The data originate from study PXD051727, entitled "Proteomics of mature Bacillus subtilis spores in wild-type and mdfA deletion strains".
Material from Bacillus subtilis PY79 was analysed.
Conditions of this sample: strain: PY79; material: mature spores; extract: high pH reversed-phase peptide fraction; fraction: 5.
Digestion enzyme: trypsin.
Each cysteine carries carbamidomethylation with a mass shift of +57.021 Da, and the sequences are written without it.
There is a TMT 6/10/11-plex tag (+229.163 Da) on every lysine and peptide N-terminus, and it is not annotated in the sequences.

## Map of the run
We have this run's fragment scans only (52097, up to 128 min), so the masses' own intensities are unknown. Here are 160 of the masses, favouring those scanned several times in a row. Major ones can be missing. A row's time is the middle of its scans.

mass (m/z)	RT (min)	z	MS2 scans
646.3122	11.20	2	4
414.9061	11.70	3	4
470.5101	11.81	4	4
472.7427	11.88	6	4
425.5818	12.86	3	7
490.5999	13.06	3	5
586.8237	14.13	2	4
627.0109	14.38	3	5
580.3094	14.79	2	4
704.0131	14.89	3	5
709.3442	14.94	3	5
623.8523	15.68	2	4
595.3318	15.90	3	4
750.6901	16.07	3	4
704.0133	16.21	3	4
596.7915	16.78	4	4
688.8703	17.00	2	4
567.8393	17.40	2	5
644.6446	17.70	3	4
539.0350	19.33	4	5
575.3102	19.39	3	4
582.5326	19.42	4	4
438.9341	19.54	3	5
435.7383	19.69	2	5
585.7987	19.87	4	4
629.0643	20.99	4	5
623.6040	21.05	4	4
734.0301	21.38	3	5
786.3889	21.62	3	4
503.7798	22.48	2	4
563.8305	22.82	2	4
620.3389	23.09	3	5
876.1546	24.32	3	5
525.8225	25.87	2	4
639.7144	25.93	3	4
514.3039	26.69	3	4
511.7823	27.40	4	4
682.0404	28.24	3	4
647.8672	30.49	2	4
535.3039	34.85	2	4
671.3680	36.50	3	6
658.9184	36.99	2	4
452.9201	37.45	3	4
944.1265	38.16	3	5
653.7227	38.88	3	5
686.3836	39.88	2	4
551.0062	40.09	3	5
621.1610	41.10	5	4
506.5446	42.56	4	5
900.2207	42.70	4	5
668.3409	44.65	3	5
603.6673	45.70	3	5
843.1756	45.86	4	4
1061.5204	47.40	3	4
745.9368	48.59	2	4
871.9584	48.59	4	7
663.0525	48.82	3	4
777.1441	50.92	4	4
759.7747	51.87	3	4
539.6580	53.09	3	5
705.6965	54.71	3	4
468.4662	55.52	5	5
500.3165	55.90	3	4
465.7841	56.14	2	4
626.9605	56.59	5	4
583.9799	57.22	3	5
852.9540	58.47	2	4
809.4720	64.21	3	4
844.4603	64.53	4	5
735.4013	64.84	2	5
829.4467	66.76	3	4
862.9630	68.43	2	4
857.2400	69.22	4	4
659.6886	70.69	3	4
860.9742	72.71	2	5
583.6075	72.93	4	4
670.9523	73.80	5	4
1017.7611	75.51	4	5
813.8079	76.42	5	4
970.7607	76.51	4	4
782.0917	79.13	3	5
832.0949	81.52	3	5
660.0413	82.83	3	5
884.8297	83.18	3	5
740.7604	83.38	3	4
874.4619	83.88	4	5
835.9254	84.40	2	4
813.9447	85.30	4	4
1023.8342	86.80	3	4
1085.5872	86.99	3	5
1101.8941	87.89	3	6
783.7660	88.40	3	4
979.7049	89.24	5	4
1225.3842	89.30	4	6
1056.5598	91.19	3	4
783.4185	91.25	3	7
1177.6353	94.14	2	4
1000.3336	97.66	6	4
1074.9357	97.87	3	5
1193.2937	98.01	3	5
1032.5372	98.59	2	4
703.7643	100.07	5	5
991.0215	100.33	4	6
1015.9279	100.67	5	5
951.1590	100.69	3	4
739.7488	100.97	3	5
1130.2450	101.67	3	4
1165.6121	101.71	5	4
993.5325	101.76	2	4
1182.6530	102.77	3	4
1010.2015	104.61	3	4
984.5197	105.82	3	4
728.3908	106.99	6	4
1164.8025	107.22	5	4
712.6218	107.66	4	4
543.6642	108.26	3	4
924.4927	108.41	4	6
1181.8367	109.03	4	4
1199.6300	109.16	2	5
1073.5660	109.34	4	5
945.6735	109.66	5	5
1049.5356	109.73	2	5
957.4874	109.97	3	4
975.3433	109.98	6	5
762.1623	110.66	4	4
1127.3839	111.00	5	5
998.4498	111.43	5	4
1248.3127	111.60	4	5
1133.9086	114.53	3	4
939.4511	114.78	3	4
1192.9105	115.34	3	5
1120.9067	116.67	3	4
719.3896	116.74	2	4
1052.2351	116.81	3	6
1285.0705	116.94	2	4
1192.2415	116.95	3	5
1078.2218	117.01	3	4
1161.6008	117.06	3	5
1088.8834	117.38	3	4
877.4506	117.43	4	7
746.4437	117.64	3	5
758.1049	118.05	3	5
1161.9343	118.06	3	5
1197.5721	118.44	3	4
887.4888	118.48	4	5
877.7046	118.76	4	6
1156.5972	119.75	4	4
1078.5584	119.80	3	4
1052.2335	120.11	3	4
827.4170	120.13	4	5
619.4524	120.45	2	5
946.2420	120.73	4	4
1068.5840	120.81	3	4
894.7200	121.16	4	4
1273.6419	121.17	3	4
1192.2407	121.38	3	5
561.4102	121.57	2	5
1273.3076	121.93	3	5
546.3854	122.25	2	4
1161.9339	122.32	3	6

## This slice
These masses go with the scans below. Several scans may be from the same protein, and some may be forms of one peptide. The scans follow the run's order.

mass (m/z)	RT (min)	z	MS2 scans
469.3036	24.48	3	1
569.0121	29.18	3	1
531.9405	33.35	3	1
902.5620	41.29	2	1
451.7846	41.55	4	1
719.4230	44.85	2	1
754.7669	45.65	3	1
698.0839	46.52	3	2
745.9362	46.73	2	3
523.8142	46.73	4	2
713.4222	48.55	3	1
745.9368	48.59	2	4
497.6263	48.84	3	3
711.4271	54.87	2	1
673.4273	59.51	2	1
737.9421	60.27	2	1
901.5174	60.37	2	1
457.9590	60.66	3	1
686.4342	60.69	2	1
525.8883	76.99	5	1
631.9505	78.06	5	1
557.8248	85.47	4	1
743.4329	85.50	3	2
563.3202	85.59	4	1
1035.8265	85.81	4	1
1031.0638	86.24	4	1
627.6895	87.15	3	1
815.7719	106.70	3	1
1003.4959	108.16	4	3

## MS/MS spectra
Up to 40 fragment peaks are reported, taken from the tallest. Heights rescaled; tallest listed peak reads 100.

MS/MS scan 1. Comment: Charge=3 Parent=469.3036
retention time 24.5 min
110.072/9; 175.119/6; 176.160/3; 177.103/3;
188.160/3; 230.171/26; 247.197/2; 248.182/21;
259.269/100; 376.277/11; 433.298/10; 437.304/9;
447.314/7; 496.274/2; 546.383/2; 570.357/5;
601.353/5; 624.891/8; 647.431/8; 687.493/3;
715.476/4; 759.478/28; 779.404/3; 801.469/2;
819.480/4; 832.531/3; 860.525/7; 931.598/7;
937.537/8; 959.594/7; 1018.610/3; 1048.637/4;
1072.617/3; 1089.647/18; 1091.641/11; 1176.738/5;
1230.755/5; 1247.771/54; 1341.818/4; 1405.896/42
Annotation: 230.17 = tag ion | 376.28 = y1 | 447.31 = y2 | 546.38 = y3 | 647.43 = y4 | 759.48 = b3 | 801.47 = y6-H2O | 819.48 = y6 | 832.53 = a4 | 860.53 = b4 | 931.60 = a5 | 959.59 = b5 | 1405.90 = precursor
Leading candidate: KGDTVAK (99%)
From: Putative efflux system component YhbJ (yhbJ, O31593)

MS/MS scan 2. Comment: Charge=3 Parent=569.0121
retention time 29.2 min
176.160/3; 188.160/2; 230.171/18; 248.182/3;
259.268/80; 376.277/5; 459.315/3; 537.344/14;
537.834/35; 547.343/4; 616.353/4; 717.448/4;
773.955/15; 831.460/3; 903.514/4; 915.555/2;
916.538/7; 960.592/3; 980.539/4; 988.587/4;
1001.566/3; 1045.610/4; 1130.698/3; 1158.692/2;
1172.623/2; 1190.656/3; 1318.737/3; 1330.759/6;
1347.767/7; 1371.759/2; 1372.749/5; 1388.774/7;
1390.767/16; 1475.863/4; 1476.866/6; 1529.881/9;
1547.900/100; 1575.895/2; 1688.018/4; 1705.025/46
Annotation: 230.17 = tag ion | 376.28 = y1 | 547.34 = y3 | 717.45 = y5 | 903.51 = y7 | 960.59 = a6 | 988.59 = b6 | 1045.61 = b7 | 1130.70 = a8 | 1158.69 = b8 | 1705.03 = precursor
Leading candidate: GASKGEGLGNK (90%)
From: Ribosome-binding ATPase YchF (ychF, P37518)

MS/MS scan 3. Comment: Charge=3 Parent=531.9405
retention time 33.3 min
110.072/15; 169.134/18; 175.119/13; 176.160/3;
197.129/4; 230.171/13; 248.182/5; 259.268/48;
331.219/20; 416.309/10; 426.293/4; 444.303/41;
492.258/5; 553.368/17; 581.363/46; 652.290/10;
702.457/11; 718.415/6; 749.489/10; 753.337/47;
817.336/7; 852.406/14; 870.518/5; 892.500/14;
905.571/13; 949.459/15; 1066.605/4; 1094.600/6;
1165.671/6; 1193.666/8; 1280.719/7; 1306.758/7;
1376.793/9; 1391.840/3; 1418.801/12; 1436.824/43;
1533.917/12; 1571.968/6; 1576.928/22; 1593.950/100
Annotation: 110.07 = H immonium | 175.12 = y1 | 230.17 = tag ion | 331.22 = b1 | 416.31 = a2 | 426.29 = b2-H2O | 444.30 = b2 | 492.26 = y4-CH4SO | 553.37 = a3 | 581.36 = b3 | 652.29 = y5-CH4SO | 753.34 = y6-CH4SO | 817.34 = y6 | 852.41 = y7-CH4SO | 949.46 = y8-CH4SO
Leading candidate: TIHPVTCYAM[Oxidation]R (99%)
From: Probable metallo-hydrolase YhfI (yhfI, O07607)

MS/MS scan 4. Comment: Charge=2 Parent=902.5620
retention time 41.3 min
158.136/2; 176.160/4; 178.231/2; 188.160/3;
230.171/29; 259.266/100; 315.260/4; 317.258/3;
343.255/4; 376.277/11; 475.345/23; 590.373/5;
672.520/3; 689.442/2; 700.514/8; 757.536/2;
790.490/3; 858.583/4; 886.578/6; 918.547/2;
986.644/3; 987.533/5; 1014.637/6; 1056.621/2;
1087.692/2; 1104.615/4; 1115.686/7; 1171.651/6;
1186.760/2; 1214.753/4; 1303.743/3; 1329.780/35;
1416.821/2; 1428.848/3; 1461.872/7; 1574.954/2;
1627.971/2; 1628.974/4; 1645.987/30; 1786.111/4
Annotation: 230.17 = tag ion | 315.26 = a1 | 343.26 = b1 | 376.28 = y1 | 475.35 = y2 | 590.37 = y3 | 672.52 = a2 | 689.44 = y4 | 700.51 = b2 | 757.54 = b3 | 790.49 = y5 | 858.58 = a4 | 886.58 = b4 | 918.55 = y6 | 986.64 = a5 | 1014.64 = b5 | 1087.69 = a6 | 1104.62 = y8 | 1115.69 = b6 | 1186.76 = a7 | 1214.75 = b7 | 1329.78 = b8 | 1428.85 = b9 | 1461.87 = y9
Leading candidate: IKGEQTVDVK (99%)
From: Putative efflux system component YhbJ (yhbJ, O31593)

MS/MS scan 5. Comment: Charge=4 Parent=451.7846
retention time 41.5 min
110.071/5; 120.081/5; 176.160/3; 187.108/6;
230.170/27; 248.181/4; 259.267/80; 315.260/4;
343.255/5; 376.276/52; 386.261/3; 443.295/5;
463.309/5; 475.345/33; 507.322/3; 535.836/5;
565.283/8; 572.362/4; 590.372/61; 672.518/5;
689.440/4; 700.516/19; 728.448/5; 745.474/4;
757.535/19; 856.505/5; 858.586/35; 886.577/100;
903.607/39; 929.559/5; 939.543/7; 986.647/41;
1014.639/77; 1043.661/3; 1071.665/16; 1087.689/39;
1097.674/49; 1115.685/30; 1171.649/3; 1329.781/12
Same neutral mass as scan 4, in a different charge state and at about the same time. Shared peaks include that scan's b4, b5, b6, b8, y1, y2, y3 and y4.
Annotation: 230.17 = tag ion | 315.26 = a1 | 343.26 = b1 | 376.28 = y1 | 475.35 = y2 | 572.36 = y3-H2O | 590.37 = y3 | 672.52 = a2 | 689.44 = y4 | 700.52 = b2 | 757.54 = b3 | 858.59 = a4 | 886.58 = b4 | 986.65 = a5 | 1014.64 = b5 | 1087.69 = a6 | 1097.67 = b6-H2O | 1115.69 = b6 | 1329.78 = b8
Leading candidate: IKGEQTVDVK (99%)
From: Putative efflux system component YhbJ (yhbJ, O31593)

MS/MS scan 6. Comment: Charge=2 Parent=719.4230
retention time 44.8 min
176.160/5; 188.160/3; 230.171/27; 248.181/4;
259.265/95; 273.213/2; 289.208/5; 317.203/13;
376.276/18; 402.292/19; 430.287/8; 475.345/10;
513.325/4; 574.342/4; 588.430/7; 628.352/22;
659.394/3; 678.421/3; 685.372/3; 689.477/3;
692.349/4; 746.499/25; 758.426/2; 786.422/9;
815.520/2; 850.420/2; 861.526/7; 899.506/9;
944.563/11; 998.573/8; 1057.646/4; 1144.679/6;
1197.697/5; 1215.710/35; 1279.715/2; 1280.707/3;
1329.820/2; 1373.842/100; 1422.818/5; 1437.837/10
Annotation: 230.17 = tag ion | 289.21 = a1 | 317.20 = b1 | 376.28 = y1 | 402.29 = a2 | 430.29 = b2 | 475.35 = y2 | 513.33 = b3-CH4SO | 588.43 = y3 | 628.35 = b4-CH4SO | 685.37 = b5-CH4SO | 689.48 = y4 | 692.35 = b4 | 746.50 = y5 | 786.42 = b6-CH4SO | 850.42 = b6 | 861.53 = y6 | 899.51 = b7-CH4SO | 944.56 = y7-CH4SO | 998.57 = b8-CH4SO | 1057.65 = y8-CH4SO | 1437.84 = precursor
Leading candidate: SIM[Oxidation]DGTIVK (99%)
From: Putative efflux system component YhbJ (yhbJ, O31593)

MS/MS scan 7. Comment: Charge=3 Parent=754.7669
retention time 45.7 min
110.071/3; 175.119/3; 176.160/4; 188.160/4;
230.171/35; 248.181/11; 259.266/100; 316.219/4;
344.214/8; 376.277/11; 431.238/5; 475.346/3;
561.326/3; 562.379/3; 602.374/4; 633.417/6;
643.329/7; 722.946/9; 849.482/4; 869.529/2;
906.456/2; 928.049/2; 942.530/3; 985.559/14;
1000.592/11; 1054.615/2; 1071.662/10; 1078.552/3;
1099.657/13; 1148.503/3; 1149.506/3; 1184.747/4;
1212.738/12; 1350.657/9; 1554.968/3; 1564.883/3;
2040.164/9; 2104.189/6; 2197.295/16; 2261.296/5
Annotation: 230.17 = tag ion | 316.22 = a1 | 344.21 = b1 | 376.28 = y1 | 475.35 = y2 | 562.38 = y3 | 633.42 = y4 | 643.33 = b4 | 869.53 = PSDKVL internal | 985.56 = y8-CH4SO | 1000.59 = b5 | 1071.66 = a6 | 1099.66 = b6 | 1184.75 = a7 | 1212.74 = b7 | 1554.97 = y11-CH4SO | 1564.88 = b11-CH4SO | 2261.30 = precursor
Leading candidate: NPSDKVLPGM[Oxidation]N[Deamidated]ASVK via the M+1 peak (70%) or NPSDKVLPGM[Oxidation]NASVK via the M+2 peak (15%)
Deamidation and a 13C precursor both add about 1 Da.
From: Putative efflux system component YhbJ (yhbJ, O31593)

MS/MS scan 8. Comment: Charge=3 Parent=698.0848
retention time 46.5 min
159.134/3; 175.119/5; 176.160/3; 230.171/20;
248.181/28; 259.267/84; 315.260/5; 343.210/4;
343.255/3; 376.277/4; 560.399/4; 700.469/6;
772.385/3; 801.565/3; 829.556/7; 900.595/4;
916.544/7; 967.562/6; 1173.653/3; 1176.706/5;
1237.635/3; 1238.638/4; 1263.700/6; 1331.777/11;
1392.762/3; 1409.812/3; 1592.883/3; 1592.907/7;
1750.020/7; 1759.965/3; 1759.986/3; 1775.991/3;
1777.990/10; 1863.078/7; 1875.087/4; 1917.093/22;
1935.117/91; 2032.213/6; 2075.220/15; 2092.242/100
Annotation: 175.12 = y1 | 230.17 = tag ion | 315.26 = a1 | 343.21 = y3 | 343.26 = b1 | 700.47 = y4 | 801.57 = a3 | 829.56 = b3 | 900.60 = b4 | 916.54 = y6 | 1176.71 = b6 | 1263.70 = y9 | 2092.24 = precursor
Leading candidate: LKEAFESEKPAR (90%)
From: Ribosome-binding ATPase YchF (ychF, P37518)

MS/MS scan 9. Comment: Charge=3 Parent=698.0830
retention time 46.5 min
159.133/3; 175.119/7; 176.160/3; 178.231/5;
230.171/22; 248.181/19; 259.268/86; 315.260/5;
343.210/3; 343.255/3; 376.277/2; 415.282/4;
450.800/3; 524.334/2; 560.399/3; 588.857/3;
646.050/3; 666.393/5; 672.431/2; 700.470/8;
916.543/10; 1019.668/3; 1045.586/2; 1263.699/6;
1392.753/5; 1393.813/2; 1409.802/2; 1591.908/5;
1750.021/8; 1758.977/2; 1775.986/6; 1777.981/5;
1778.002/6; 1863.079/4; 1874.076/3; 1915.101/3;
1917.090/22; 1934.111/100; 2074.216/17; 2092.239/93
Same precursor as scan 8 and at about the same time. Recurring here: scan 8's b1, y1, y3, y4, y6 and y9.
Annotation: 175.12 = y1 | 230.17 = tag ion | 315.26 = a1 | 343.21 = y3 | 343.26 = b1 | 415.28 = b3^2 | 450.80 = b4^2 | 524.33 = b5^2 | 588.86 = b6^2 | 700.47 = y4 | 916.54 = y6 | 1045.59 = y7 | 1263.70 = y9 | 2092.24 = precursor
Leading candidate: LKEAFESEKPAR (90%)
From: Ribosome-binding ATPase YchF (ychF, P37518)

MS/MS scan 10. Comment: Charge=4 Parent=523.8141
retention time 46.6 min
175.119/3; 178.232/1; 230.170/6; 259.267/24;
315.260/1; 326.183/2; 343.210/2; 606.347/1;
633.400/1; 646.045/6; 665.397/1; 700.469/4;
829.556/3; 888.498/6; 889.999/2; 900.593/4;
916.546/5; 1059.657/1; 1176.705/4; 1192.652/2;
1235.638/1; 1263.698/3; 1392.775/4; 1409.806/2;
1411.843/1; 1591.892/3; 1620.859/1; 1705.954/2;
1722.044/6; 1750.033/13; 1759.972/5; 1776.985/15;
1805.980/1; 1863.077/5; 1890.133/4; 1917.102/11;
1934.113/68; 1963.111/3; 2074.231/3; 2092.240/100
The same neutral mass as scan 9, at another charge and at about the same time. Recurring here: that scan's y1, y3, y4, y6 and y9.
Annotation: 175.12 = y1 | 230.17 = tag ion | 315.26 = a1 | 326.18 = y3-NH3 | 343.21 = y3 | 700.47 = y4 | 829.56 = b3 | 900.59 = b4 | 916.55 = y6 | 1176.71 = b6 | 1192.65 = y8 | 1263.70 = y9 | 1392.78 = b8 | 1722.04 = a9 | 1750.03 = b9 | 2092.24 = precursor
Leading candidate: LKEAFESEKPAR (90%)
From: Ribosome-binding ATPase YchF (ychF, P37518)

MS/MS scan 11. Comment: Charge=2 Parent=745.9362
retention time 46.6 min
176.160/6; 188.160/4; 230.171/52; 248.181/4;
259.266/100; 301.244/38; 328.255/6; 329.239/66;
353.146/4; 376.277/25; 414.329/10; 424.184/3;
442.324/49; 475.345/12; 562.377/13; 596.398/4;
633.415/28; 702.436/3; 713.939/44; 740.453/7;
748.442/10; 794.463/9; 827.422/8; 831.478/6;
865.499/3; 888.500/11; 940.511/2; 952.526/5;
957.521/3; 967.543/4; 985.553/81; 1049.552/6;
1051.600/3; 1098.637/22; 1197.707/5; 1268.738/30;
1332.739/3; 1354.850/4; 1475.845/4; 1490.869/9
Annotation: 230.17 = tag ion | 301.24 = a1 | 329.24 = b1 | 376.28 = y1 | 414.33 = a2 | 442.32 = b2 | 475.35 = y2 | 562.38 = y3 | 596.40 = b4 | 633.42 = y4 | 713.94 = precursor-CH4SO^2 | 748.44 = y5 | 794.46 = b6-CH4SO | 831.48 = y6-CH4SO | 865.50 = b7-CH4SO | 888.50 = y7-CH4SO | 952.53 = b8-CH4SO | 985.55 = y8-CH4SO | 1049.55 = y8 | 1051.60 = b9-CH4SO | 1098.64 = y9-CH4SO | 1490.87 = precursor
Leading candidate: VLPGM[Oxidation]N[Deamidated]ASVK (99%)
From: Putative efflux system component YhbJ (yhbJ, O31593)

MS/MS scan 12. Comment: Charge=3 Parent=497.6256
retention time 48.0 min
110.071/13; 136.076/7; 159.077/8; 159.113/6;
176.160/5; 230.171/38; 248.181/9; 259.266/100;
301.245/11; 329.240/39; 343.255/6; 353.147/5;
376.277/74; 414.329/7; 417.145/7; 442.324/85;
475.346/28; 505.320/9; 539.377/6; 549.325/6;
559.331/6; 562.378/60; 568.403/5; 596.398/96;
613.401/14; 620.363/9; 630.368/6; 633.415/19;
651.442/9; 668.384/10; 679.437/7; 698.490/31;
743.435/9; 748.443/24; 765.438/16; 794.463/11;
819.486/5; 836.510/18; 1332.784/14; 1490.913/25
The same neutral mass as scan 11, in a different charge state. The peaks in common include scan 11's b1, b2, b4, y1, y2, y3, y4 and y5.
Annotation: 159.08 = AS internal | 230.17 = tag ion | 301.25 = a1 | 329.24 = b1 | 376.28 = y1 | 414.33 = a2 | 417.15 = PGM[Oxidation]N[Deamidated] internal | 442.32 = b2 | 475.35 = y2 | 539.38 = b3 | 562.38 = y3 | 568.40 = a4 | 596.40 = b4 | 633.42 = y4 | 679.44 = b5-CH4SO | 743.44 = b5 | 748.44 = y5 | 794.46 = b6-CH4SO
Leading candidate: VLPGM[Oxidation]N[Deamidated]ASVK (99%)
From: Putative efflux system component YhbJ (yhbJ, O31593)

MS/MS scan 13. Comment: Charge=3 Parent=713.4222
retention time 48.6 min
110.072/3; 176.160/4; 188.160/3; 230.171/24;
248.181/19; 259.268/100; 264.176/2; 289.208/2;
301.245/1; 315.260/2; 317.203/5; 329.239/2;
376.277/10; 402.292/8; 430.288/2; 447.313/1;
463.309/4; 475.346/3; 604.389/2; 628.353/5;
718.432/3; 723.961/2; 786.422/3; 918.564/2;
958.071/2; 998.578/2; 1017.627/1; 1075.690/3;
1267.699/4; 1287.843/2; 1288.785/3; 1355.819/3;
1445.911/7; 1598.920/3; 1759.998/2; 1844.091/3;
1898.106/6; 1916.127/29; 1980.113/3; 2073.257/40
Annotation: 230.17 = tag ion | 289.21 = a1 | 317.20 = b1 | 376.28 = y1 | 402.29 = a2 | 430.29 = b2 | 475.35 = y2 | 604.39 = y3 | 628.35 = b4-CH4SO | 718.43 = y4 | 786.42 = b6-CH4SO | 998.58 = b8-CH4SO | 1075.69 = y5 | 1287.84 = y7 | 1445.91 = y9 | 1598.92 = b11-CH4SO
Leading candidate: SIM[Oxidation]DGTIVKNEVK via the M+1 peak (90%)
From: Putative efflux system component YhbJ (yhbJ, O31593)

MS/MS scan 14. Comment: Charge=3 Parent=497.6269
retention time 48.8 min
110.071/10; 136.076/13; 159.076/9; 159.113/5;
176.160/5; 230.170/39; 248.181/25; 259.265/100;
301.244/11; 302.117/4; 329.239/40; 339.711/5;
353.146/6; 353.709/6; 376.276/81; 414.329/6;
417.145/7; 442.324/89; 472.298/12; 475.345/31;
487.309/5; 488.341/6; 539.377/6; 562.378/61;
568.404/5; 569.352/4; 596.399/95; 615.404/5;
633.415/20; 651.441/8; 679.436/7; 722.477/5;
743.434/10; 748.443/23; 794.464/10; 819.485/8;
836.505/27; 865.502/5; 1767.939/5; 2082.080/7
Same neutral mass as scan 11, in a different charge state, but 2 min later. Shared peaks include that scan's b1, b2, b4, y1, y2, y3, y4 and y5.
Annotation: 159.08 = AS internal | 230.17 = tag ion | 301.24 = a1 | 302.12 = PGM[Oxidation] internal | 329.24 = b1 | 376.28 = y1 | 414.33 = a2 | 417.15 = PGM[Oxidation]N[Deamidated] internal | 442.32 = b2 | 475.35 = y2 | 539.38 = b3 | 562.38 = y3 | 568.40 = a4 | 596.40 = b4 | 615.40 = y4-H2O | 633.42 = y4 | 679.44 = b5-CH4SO | 743.43 = b5 | 748.44 = y5 | 794.46 = b6-CH4SO | 865.50 = b7-CH4SO
Leading candidate: VLPGM[Oxidation]N[Deamidated]ASVK (99%)
From: Putative efflux system component YhbJ (yhbJ, O31593)

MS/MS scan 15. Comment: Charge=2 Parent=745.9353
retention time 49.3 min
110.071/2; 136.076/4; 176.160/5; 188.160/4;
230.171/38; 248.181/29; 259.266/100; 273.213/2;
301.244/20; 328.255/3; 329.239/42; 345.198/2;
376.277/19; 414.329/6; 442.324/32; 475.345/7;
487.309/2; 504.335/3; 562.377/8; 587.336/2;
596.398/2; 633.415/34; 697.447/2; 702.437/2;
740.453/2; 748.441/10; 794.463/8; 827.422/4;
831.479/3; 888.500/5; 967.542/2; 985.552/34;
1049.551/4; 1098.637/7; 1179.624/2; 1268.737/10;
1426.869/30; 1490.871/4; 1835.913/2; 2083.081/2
Same neutral mass as scan 12, in a different charge state. The peaks in common include that scan's b1, b2, b4, y1, y2, y3, y4 and y5.
Annotation: 230.17 = tag ion | 301.24 = a1 | 329.24 = b1 | 376.28 = y1 | 414.33 = a2 | 442.32 = b2 | 475.35 = y2 | 562.38 = y3 | 596.40 = b4 | 633.42 = y4 | 748.44 = y5 | 794.46 = b6-CH4SO | 831.48 = y6-CH4SO | 888.50 = y7-CH4SO | 985.55 = y8-CH4SO | 1049.55 = y8 | 1098.64 = y9-CH4SO | 1490.87 = precursor
Leading candidate: VLPGM[Oxidation]N[Deamidated]ASVK (99%)
From: Putative efflux system component YhbJ (yhbJ, O31593)

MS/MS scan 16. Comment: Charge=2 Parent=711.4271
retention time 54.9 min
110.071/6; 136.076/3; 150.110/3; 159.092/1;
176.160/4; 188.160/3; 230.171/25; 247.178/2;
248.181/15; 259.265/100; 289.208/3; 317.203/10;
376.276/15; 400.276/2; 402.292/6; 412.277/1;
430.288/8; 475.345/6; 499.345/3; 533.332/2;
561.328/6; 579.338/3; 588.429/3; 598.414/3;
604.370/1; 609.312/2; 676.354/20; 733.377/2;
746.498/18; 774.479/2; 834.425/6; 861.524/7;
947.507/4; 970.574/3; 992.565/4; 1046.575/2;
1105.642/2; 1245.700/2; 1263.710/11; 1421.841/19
Against scan 6, this peptide measures about 15.99 Da lighter. Recurring here: that scan's b1, b2, y1, y2, y3, y5 and y6. Moved by the same mass: scan 6's b4 to 676.35, b6 to 834.43.
Annotation: 230.17 = tag ion | 289.21 = a1 | 317.20 = b1 | 376.28 = y1 | 402.29 = a2 | 412.28 = b2-H2O | 430.29 = b2 | 475.35 = y2 | 533.33 = a3 | 561.33 = b3 | 588.43 = y3 | 676.35 = b4 | 733.38 = b5 | 746.50 = y5 | 834.43 = b6 | 861.52 = y6 | 947.51 = b7 | 992.57 = y7 | 1046.58 = b8 | 1105.64 = y8 | 1421.84 = precursor
Leading candidate: SIMDGTIVK (99%)
From: Putative efflux system component YhbJ (yhbJ, O31593)

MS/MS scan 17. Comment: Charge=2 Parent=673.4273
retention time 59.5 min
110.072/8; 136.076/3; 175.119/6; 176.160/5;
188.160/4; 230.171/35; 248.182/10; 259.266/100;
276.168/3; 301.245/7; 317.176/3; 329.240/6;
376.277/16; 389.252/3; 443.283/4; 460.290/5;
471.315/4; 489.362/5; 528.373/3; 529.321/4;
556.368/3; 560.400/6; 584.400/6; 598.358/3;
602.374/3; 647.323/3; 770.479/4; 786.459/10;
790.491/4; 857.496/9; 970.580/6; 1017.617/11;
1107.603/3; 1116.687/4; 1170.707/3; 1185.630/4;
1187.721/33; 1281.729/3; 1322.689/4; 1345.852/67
Annotation: 230.17 = tag ion | 301.25 = a1 | 329.24 = b1 | 376.28 = y1 | 443.28 = b3 | 489.36 = y2 | 528.37 = a4 | 556.37 = b4 | 560.40 = y3 | 786.46 = b6 | 790.49 = y5 | 857.50 = b7 | 970.58 = b8 | 1017.62 = y8 | 1345.85 = precursor
Leading candidate: VGGLTEALK (99%)
From: o-succinylbenzoate synthase (menC, O34514)

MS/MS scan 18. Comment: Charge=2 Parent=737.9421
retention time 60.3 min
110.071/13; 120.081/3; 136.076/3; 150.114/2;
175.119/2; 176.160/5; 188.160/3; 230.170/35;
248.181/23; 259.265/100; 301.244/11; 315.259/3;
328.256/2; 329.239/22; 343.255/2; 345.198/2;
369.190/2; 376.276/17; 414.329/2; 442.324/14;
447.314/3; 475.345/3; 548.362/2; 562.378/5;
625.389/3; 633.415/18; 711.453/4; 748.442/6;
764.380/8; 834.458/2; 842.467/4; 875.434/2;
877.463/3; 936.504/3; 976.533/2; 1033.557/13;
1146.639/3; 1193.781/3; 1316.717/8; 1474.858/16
Compared with scan 12, this peptide measures about 15.99 Da lighter. The peaks in common include that scan's b1, b2, y1, y2, y3, y4 and y5.
Annotation: 230.17 = tag ion | 301.24 = a1 | 329.24 = b1 | 376.28 = y1 | 414.33 = a2 | 442.32 = b2 | 475.35 = y2 | 562.38 = y3 | 633.42 = y4 | 748.44 = y5 | 842.47 = b6 | 936.50 = y7 | 1033.56 = y8 | 1146.64 = y9
Leading candidate: VLPGMN[Deamidated]ASVK (99%)
From: Putative efflux system component YhbJ (yhbJ, O31593)

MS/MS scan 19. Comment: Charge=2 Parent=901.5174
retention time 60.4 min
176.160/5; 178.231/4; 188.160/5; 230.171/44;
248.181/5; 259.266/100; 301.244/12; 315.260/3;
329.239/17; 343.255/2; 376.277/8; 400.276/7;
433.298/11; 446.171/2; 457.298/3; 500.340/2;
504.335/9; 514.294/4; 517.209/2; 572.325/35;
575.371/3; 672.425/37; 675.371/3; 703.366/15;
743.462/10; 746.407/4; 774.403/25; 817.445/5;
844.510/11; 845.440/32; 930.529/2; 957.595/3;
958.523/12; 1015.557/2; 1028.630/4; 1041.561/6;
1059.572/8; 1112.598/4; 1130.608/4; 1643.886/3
Annotation: 230.17 = tag ion | 301.24 = a1 | 329.24 = b1 | 376.28 = y1 | 400.28 = b2 | 433.30 = y2 | 457.30 = b3 | 504.34 = y3 | 572.33 = b4 | 575.37 = y4 | 672.43 = y5 | 675.37 = a5 | 703.37 = b5 | 743.46 = y6 | 746.41 = a6 | 774.40 = b6 | 817.45 = a7 | 844.51 = y7 | 845.44 = b7 | 930.53 = a8 | 957.60 = y8 | 958.52 = b8 | 1028.63 = y9 | 1041.56 = b9-H2O | 1059.57 = b9 | 1112.60 = b10-H2O | 1130.61 = b10
Leading candidate: VAGDMAAITAPAAGK (99%)
From: Putative efflux system component YhbJ (yhbJ, O31593)

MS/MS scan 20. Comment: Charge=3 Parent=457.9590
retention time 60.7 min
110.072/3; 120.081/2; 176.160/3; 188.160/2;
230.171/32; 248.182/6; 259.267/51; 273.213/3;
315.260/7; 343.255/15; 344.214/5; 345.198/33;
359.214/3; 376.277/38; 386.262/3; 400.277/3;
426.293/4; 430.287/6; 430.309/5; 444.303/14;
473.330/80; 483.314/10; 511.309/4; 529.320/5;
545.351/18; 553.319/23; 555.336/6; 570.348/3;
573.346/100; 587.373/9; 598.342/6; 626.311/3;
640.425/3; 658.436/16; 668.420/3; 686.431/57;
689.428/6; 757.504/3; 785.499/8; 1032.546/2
Annotation: 230.17 = tag ion | 315.26 = a1 | 343.26 = b1 | 376.28 = y1 | 426.29 = b2-H2O | 444.30 = b2 | 473.33 = y2 | 545.35 = a3 | 555.34 = b3-H2O | 570.35 = y3-NH3 | 573.35 = b3 | 587.37 = y3 | 658.44 = a4 | 668.42 = b4-H2O | 686.43 = b4 | 757.50 = a5 | 785.50 = b5
Leading candidate: LTELVNPK (99%)
From: Ribosome-binding ATPase YchF (ychF, P37518)

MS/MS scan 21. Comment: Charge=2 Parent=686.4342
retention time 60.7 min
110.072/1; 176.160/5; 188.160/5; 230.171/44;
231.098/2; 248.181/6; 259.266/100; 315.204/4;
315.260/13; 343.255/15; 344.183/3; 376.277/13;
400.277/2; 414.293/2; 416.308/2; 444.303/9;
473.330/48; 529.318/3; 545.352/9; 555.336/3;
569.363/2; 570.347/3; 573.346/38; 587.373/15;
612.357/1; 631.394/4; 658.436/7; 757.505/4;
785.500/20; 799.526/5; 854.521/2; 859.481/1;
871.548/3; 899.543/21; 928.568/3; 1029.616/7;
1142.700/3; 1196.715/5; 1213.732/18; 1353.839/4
The same neutral mass as scan 20, at another charge and at about the same time. Recurring here: that scan's b1, b2, b3, b5, y1, y2 and y3.
Annotation: 230.17 = tag ion | 231.10 = TE internal | 315.26 = a1 | 343.26 = b1 | 344.18 = TEL internal | 376.28 = y1 | 416.31 = a2 | 444.30 = b2 | 473.33 = y2 | 545.35 = a3 | 555.34 = b3-H2O | 569.36 = y3-H2O | 570.35 = y3-NH3 | 573.35 = b3 | 587.37 = y3 | 757.51 = a5 | 785.50 = b5 | 799.53 = y5 | 871.55 = a6 | 899.54 = b6 | 928.57 = y6 | 1029.62 = y7
Leading candidate: LTELVNPK (99%)
From: Ribosome-binding ATPase YchF (ychF, P37518)

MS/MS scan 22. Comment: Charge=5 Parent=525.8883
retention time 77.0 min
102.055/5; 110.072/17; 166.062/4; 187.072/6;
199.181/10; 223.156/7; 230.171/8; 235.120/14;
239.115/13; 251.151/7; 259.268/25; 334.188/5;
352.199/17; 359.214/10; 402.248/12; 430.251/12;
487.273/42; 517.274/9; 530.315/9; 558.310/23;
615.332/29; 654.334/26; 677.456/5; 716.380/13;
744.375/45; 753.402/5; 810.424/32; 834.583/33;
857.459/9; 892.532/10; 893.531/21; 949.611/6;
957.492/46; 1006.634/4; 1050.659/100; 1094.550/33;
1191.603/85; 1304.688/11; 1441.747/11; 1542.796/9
Annotation: 102.06 = E immonium | 110.07 = H immonium | 187.07 = GE internal | 223.16 = HL-CO internal | 230.17 = tag ion | 235.12 = PH internal | 239.12 = TH internal | 251.15 = HL internal | 334.19 = LTH-H2O internal | 352.20 = LTH internal | 359.21 = b1 | 402.25 = y3 | 430.25 = b2 | 487.27 = b3 | 517.27 = y4 | 530.32 = a4 | 558.31 = b4 | 615.33 = b5 | 654.33 = y5 | 716.38 = a6 | 744.38 = b6 | 753.40 = y6 | 810.42 = y7 | 857.46 = b7 | 957.49 = y8 | 1094.55 = y9 | 1191.60 = y10 | 1304.69 = y11 | 1441.75 = y12 | 1542.80 = y13
Leading candidate: EAGAGELLLTHLPHFGVHDNLR (99%)
From: Probable metallo-hydrolase YhfI (yhfI, O07607)

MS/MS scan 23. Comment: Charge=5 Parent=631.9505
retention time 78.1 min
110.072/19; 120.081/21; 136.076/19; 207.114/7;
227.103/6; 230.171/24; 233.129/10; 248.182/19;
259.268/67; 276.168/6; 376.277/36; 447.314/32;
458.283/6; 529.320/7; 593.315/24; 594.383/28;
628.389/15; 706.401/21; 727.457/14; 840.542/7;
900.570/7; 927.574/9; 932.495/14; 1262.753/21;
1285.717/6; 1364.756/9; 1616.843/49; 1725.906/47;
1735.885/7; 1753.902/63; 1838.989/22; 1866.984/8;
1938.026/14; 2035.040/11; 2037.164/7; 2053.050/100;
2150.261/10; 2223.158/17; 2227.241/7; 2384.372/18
Annotation: 110.07 = H immonium | 120.08 = F immonium | 136.08 = Y immonium | 230.17 = tag ion | 376.28 = y1 | 447.31 = y2 | 458.28 = b2 | 529.32 = b3 | 594.38 = y3 | 628.39 = b4 | 727.46 = b5 | 840.54 = b6 | 927.57 = b7 | 1364.76 = b10 | 1616.84 = b12 | 1725.91 = a13 | 1735.89 = b13-H2O | 1753.90 = b13 | 1838.99 = a14 | 1866.98 = b14 | 1938.03 = b15 | 2035.04 = b16-H2O | 2053.05 = b16 | 2223.16 = b18
Leading candidate: LDAVVLSHYHHDHIADIGPLQFAK via the M+1 peak (98%)
From: Probable metallo-hydrolase YhfI (yhfI, O07607)

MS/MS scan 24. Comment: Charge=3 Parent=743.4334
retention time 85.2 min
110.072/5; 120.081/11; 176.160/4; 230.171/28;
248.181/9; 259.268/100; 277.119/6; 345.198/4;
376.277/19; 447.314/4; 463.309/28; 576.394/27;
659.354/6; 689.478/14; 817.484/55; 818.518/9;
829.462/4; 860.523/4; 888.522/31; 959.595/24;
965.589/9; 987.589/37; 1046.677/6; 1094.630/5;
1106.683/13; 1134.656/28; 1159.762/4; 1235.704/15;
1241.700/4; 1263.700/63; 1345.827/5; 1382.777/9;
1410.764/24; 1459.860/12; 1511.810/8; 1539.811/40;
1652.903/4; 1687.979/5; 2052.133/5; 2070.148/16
Annotation: 120.08 = F immonium | 230.17 = tag ion | 277.12 = FE internal | 345.20 = b1 | 376.28 = y1 | 463.31 = y2 | 576.39 = y3 | 689.48 = y4 | 817.48 = b3 | 818.52 = y5 | 860.52 = a4 | 888.52 = b4 | 959.60 = a5 | 965.59 = y6 | 987.59 = b5 | 1094.63 = y7 | 1134.66 = b6 | 1235.70 = a7 | 1241.70 = y8 | 1263.70 = b7 | 1382.78 = a8 | 1410.76 = b8 | 1511.81 = a9 | 1539.81 = b9 | 1652.90 = b10
Leading candidate: DKDAVFEFEILSK (99%)
From: Ribosome-binding ATPase YchF (ychF, P37518)

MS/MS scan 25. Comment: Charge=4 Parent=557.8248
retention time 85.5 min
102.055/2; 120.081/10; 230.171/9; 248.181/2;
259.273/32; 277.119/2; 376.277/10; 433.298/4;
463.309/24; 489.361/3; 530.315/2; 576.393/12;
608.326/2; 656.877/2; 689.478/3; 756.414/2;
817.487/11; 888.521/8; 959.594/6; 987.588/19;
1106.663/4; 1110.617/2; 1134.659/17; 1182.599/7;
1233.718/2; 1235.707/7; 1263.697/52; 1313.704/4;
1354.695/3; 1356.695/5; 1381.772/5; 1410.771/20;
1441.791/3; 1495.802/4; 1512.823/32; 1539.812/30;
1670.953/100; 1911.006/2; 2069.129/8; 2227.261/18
The same neutral mass as scan 24, in a different charge state and at about the same time. Recurring here: scan 24's b6, b7, b8, b9, y1, y2, y3 and y4.
Annotation: 102.06 = E immonium | 120.08 = F immonium | 230.17 = tag ion | 277.12 = FE internal | 376.28 = y1 | 463.31 = y2 | 576.39 = y3 | 689.48 = y4 | 817.49 = b3 | 888.52 = b4 | 959.59 = a5 | 987.59 = b5 | 1106.66 = a6 | 1134.66 = b6 | 1235.71 = a7 | 1263.70 = b7 | 1410.77 = b8 | 1539.81 = b9
Leading candidate: DKDAVFEFEILSK (99%)
From: Ribosome-binding ATPase YchF (ychF, P37518)

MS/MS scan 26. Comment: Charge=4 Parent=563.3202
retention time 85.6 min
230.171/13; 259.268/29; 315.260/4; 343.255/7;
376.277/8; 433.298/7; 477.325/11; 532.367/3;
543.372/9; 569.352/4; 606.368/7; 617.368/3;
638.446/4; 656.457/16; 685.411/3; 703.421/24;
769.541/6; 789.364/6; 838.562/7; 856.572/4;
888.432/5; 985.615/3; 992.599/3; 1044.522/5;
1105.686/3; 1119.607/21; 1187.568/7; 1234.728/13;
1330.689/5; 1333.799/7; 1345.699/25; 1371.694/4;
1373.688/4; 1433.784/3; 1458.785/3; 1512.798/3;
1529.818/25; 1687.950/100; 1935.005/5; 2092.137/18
Annotation: 230.17 = tag ion | 376.28 = y1 | 1345.70 = y9-NH3 | 1433.78 = y10
Leading candidate: DKDAVFEFEILSK, carrying a sodium ion in place of a proton (+21.982 Da) at an undetermined site (30%)
From: Ribosome-binding ATPase YchF (ychF, P37518), if the peptide is right

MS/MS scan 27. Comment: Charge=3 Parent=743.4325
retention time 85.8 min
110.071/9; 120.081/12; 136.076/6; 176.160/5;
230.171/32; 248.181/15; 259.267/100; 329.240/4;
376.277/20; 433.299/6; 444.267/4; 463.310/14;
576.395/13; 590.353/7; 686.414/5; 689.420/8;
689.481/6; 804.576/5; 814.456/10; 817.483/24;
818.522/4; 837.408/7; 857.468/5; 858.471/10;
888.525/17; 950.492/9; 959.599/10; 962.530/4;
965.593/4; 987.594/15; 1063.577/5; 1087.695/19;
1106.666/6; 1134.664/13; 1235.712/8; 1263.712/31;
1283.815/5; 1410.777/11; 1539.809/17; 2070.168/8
Same precursor as scan 24. Shared peaks include scan 24's b8, b9, y1, y2, y3, y4, y5 and y6.
Annotation: 120.08 = F immonium | 230.17 = tag ion | 376.28 = y1 | 463.31 = y2 | 576.40 = y3 | 689.48 = y4 | 817.48 = b3 | 818.52 = y5 | 888.53 = b4 | 959.60 = a5 | 965.59 = y6 | 987.59 = b5 | 1106.67 = a6 | 1134.66 = b6 | 1235.71 = a7 | 1263.71 = b7 | 1410.78 = b8 | 1539.81 = b9
Leading candidate: DKDAVFEFEILSK (99%)
From: Ribosome-binding ATPase YchF (ychF, P37518)

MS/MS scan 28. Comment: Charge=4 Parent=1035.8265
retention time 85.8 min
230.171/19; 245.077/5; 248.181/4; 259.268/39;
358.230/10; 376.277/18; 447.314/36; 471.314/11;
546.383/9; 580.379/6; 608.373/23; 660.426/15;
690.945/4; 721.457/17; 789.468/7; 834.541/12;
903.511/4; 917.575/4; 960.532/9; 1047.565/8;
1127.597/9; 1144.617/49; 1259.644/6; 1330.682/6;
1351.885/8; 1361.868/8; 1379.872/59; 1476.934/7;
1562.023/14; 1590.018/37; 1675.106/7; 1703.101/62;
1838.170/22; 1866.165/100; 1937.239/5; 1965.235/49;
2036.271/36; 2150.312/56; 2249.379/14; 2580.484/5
Annotation: 230.17 = tag ion | 245.08 = ED internal | 358.23 = b1 | 376.28 = y1 | 447.31 = y2 | 471.31 = b2 | 546.38 = y3 | 580.38 = a3 | 608.37 = b3 | 660.43 = y4 | 721.46 = b4 | 789.47 = y5 | 834.54 = b5 | 903.51 = y6 | 917.58 = b6-H2O | 960.53 = y7 | 1047.57 = y8 | 1127.60 = y9-NH3 | 1144.62 = y9 | 1259.64 = y10 | 1330.68 = y11 | 1351.89 = a8 | 1361.87 = b8-H2O | 1379.87 = b8 | 1476.93 = b9 | 1562.02 = a10 | 1590.02 = b10 | 1675.11 = a11 | 1703.10 = b11 | 1838.17 = a12 | 1866.17 = b12 | 1937.24 = a13 | 1965.24 = b13 | 2036.27 = b14 | 2150.31 = b15 | 2249.38 = b16 | 2580.48 = b19
Leading candidate: QLHLLTSKPILYVANVSEDEVADPSGNENVAK via the M+2 peak (98%)
From: Ribosome-binding ATPase YchF (ychF, P37518)

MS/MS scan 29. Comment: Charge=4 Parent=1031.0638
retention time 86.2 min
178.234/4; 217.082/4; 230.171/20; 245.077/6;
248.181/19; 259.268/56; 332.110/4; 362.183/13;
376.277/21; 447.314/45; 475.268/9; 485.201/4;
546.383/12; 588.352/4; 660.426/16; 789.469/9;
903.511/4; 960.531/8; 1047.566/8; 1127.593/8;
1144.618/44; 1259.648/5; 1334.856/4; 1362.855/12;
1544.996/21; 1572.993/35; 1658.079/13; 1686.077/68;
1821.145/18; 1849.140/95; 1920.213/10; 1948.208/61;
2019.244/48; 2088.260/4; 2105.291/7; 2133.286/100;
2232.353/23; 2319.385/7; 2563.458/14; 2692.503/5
Annotation: 217.08 = SE internal | 230.17 = tag ion | 245.08 = ED internal | 332.11 = SED internal | 376.28 = y1 | 447.31 = y2 | 485.20 = PSGNE internal | 546.38 = y3 | 660.43 = y4 | 789.47 = y5 | 903.51 = y6 | 960.53 = y7 | 1047.57 = y8 | 1127.59 = y9-NH3 | 1144.62 = y9 | 1259.65 = y10 | 1334.86 = a8 | 1362.86 = b8 | 1545.00 = a10 | 1572.99 = b10 | 1658.08 = a11 | 1686.08 = b11 | 1821.15 = a12 | 1849.14 = b12 | 1920.21 = a13 | 1948.21 = b13 | 2019.24 = b14 | 2105.29 = a15 | 2133.29 = b15 | 2232.35 = b16 | 2319.39 = b17 | 2563.46 = b19 | 2692.50 = b20
Leading candidate: Q[Ammonia-loss]LHLLTSKPILYVANVSEDEVADPSGNENVAK (65%)
From: Ribosome-binding ATPase YchF (ychF, P37518), if the peptide is right

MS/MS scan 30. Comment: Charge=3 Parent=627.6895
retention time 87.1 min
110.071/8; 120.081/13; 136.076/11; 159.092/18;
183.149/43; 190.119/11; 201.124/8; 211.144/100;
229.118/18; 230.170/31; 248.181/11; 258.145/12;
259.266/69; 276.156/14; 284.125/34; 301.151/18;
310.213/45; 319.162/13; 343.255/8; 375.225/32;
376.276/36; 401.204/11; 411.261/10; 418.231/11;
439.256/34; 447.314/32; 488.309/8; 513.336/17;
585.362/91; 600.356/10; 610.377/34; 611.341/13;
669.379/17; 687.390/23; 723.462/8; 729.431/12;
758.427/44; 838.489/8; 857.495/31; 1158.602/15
Annotation: 136.08 = Y immonium | 159.09 = W immonium | 230.17 = tag ion | 258.15 = SAV internal | 376.28 = y1 | 401.20 = LESA internal | 447.31 = y2 | 600.36 = b4 | 610.38 = y3 | 669.38 = b5-H2O | 687.39 = b5 | 723.46 = y4 | 758.43 = b6 | 838.49 = y5 | 857.50 = b7 | 1158.60 = b9
Leading candidate: AGLESAVWDIYAK (99%)
From: o-succinylbenzoate synthase (menC, O34514)

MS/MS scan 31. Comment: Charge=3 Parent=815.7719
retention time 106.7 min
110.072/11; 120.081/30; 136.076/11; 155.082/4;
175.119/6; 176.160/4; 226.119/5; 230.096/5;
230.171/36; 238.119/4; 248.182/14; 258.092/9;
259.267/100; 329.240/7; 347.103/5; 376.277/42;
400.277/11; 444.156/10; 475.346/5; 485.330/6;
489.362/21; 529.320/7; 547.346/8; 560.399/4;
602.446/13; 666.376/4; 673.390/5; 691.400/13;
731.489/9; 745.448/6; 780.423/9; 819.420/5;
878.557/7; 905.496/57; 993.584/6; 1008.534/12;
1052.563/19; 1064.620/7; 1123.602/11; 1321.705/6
Annotation: no assignments
Leading candidate: unassigned
Seems to contain ions of: VAFGSVDFAPCADFELLK (3+), giving 376.28 = y1 | 400.28 = b2 | 489.36 = y2 | 547.35 = b3 | 602.45 = y3 | 691.40 = b5 | 731.49 = y4 | 878.56 = y5 | 905.50 = b7 | 993.58 = y6 | 1052.56 = b8 | 1064.62 = y7 | 1123.60 = b9 | 1321.71 = y9

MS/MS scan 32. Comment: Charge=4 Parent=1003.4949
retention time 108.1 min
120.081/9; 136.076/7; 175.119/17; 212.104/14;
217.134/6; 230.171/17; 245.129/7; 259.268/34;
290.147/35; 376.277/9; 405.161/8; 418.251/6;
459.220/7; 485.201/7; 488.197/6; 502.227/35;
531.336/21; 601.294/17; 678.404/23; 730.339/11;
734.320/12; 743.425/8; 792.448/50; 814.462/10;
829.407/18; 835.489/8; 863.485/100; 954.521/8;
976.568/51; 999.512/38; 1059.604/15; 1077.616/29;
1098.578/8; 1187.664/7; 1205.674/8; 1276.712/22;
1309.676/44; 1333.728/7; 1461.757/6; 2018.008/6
Annotation: 120.08 = F immonium | 136.08 = Y immonium | 175.12 = y1 | 212.10 = PN internal | 217.13 = PF-CO internal | 230.17 = tag ion | 245.13 = PF internal | 290.15 = y2 | 405.16 = PFC internal | 418.25 = b2 | 485.20 = y4-NH3 | 502.23 = y4 | 531.34 = b3 | 601.29 = y5 | 678.40 = b4 | 730.34 = y6 | 734.32 = PFCTID internal | 792.45 = b5 | 829.41 = y7 | 835.49 = a6 | 863.49 = b6 | 976.57 = b7 | 999.51 = y9 | 1059.60 = b8-H2O | 1077.62 = b8 | 1098.58 = y10 | 1187.66 = b9-H2O | 1205.67 = b9 | 1276.71 = b10 | 1309.68 = y12 | 1333.73 = b11
Leading candidate: STLFNAITQAGAESANYPFCTIDPNVGIVEVPDDR (99%)
From: Ribosome-binding ATPase YchF (ychF, P37518)

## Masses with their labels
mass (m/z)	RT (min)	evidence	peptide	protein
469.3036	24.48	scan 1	KGDTVAK	yhbJ
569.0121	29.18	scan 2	GASKGEGLGNK	ychF
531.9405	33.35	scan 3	TIHPVTCYAM[Oxidation]R	yhfI
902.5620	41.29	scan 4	IKGEQTVDVK	yhbJ
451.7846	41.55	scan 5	IKGEQTVDVK	yhbJ
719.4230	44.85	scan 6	SIM[Oxidation]DGTIVK	yhbJ
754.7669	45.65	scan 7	NPSDKVLPGM[Oxidation]N[Deamidated]ASVK via the M+1 peak (uncertain)	yhbJ
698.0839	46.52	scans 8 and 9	LKEAFESEKPAR	ychF
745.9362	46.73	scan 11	VLPGM[Oxidation]N[Deamidated]ASVK	yhbJ
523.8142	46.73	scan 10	LKEAFESEKPAR	ychF
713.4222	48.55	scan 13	SIM[Oxidation]DGTIVKNEVK via the M+1 peak	yhbJ
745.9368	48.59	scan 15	VLPGM[Oxidation]N[Deamidated]ASVK	yhbJ
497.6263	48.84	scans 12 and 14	VLPGM[Oxidation]N[Deamidated]ASVK	yhbJ
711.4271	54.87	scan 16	SIMDGTIVK	yhbJ
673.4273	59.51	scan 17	VGGLTEALK	menC
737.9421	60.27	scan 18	VLPGMN[Deamidated]ASVK	yhbJ
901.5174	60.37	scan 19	VAGDMAAITAPAAGK	yhbJ
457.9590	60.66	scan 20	LTELVNPK	ychF
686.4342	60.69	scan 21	LTELVNPK	ychF
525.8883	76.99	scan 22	EAGAGELLLTHLPHFGVHDNLR	yhfI
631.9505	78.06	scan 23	LDAVVLSHYHHDHIADIGPLQFAK via the M+1 peak	yhfI
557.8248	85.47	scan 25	DKDAVFEFEILSK	ychF
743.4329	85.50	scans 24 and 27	DKDAVFEFEILSK	ychF
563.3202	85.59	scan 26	DKDAVFEFEILSK + a sodium ion in place of a proton (+21.982 Da) (site open) (only a guess)	ychF, if the peptide is right
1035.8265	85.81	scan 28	QLHLLTSKPILYVANVSEDEVADPSGNENVAK via the M+2 peak	ychF
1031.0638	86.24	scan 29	Q[Ammonia-loss]LHLLTSKPILYVANVSEDEVADPSGNENVAK (uncertain)	ychF, if the peptide is right
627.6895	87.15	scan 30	AGLESAVWDIYAK	menC
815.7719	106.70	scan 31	unknown	-
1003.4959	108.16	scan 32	STLFNAITQAGAESANYPFCTIDPNVGIVEVPDDR	ychF

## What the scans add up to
- Scans 1, 4, 5, 6, 7, 11, 12, 13, 14, 15, 16, 18 and 19: 7 peptides of Putative efflux system component YhbJ (yhbJ, O31593). These scans cover residues 53-67, 81-110 and 204-218 of its 221 residues.
- Scans 2, 8, 9, 10, 20, 21, 24, 25, 27, 28 and 32: 6 peptides of Ribosome-binding ATPase YchF (ychF, P37518). These scans cover residues 16-50, 54-61, 79-89, 155-179 and 193-224 of its 366 residues. Scans 26 and 29 may belong here too.
- Scans 3, 22 and 23: 3 peptides of Probable metallo-hydrolase YhfI (yhfI, O07607). These scans cover residues 52-75, 132-142 and 201-222 of its 244 residues.
- Scans 17 and 30: 2 peptides of o-succinylbenzoate synthase (menC, O34514). These scans cover residues 103-115 and 267-275 of its 371 residues.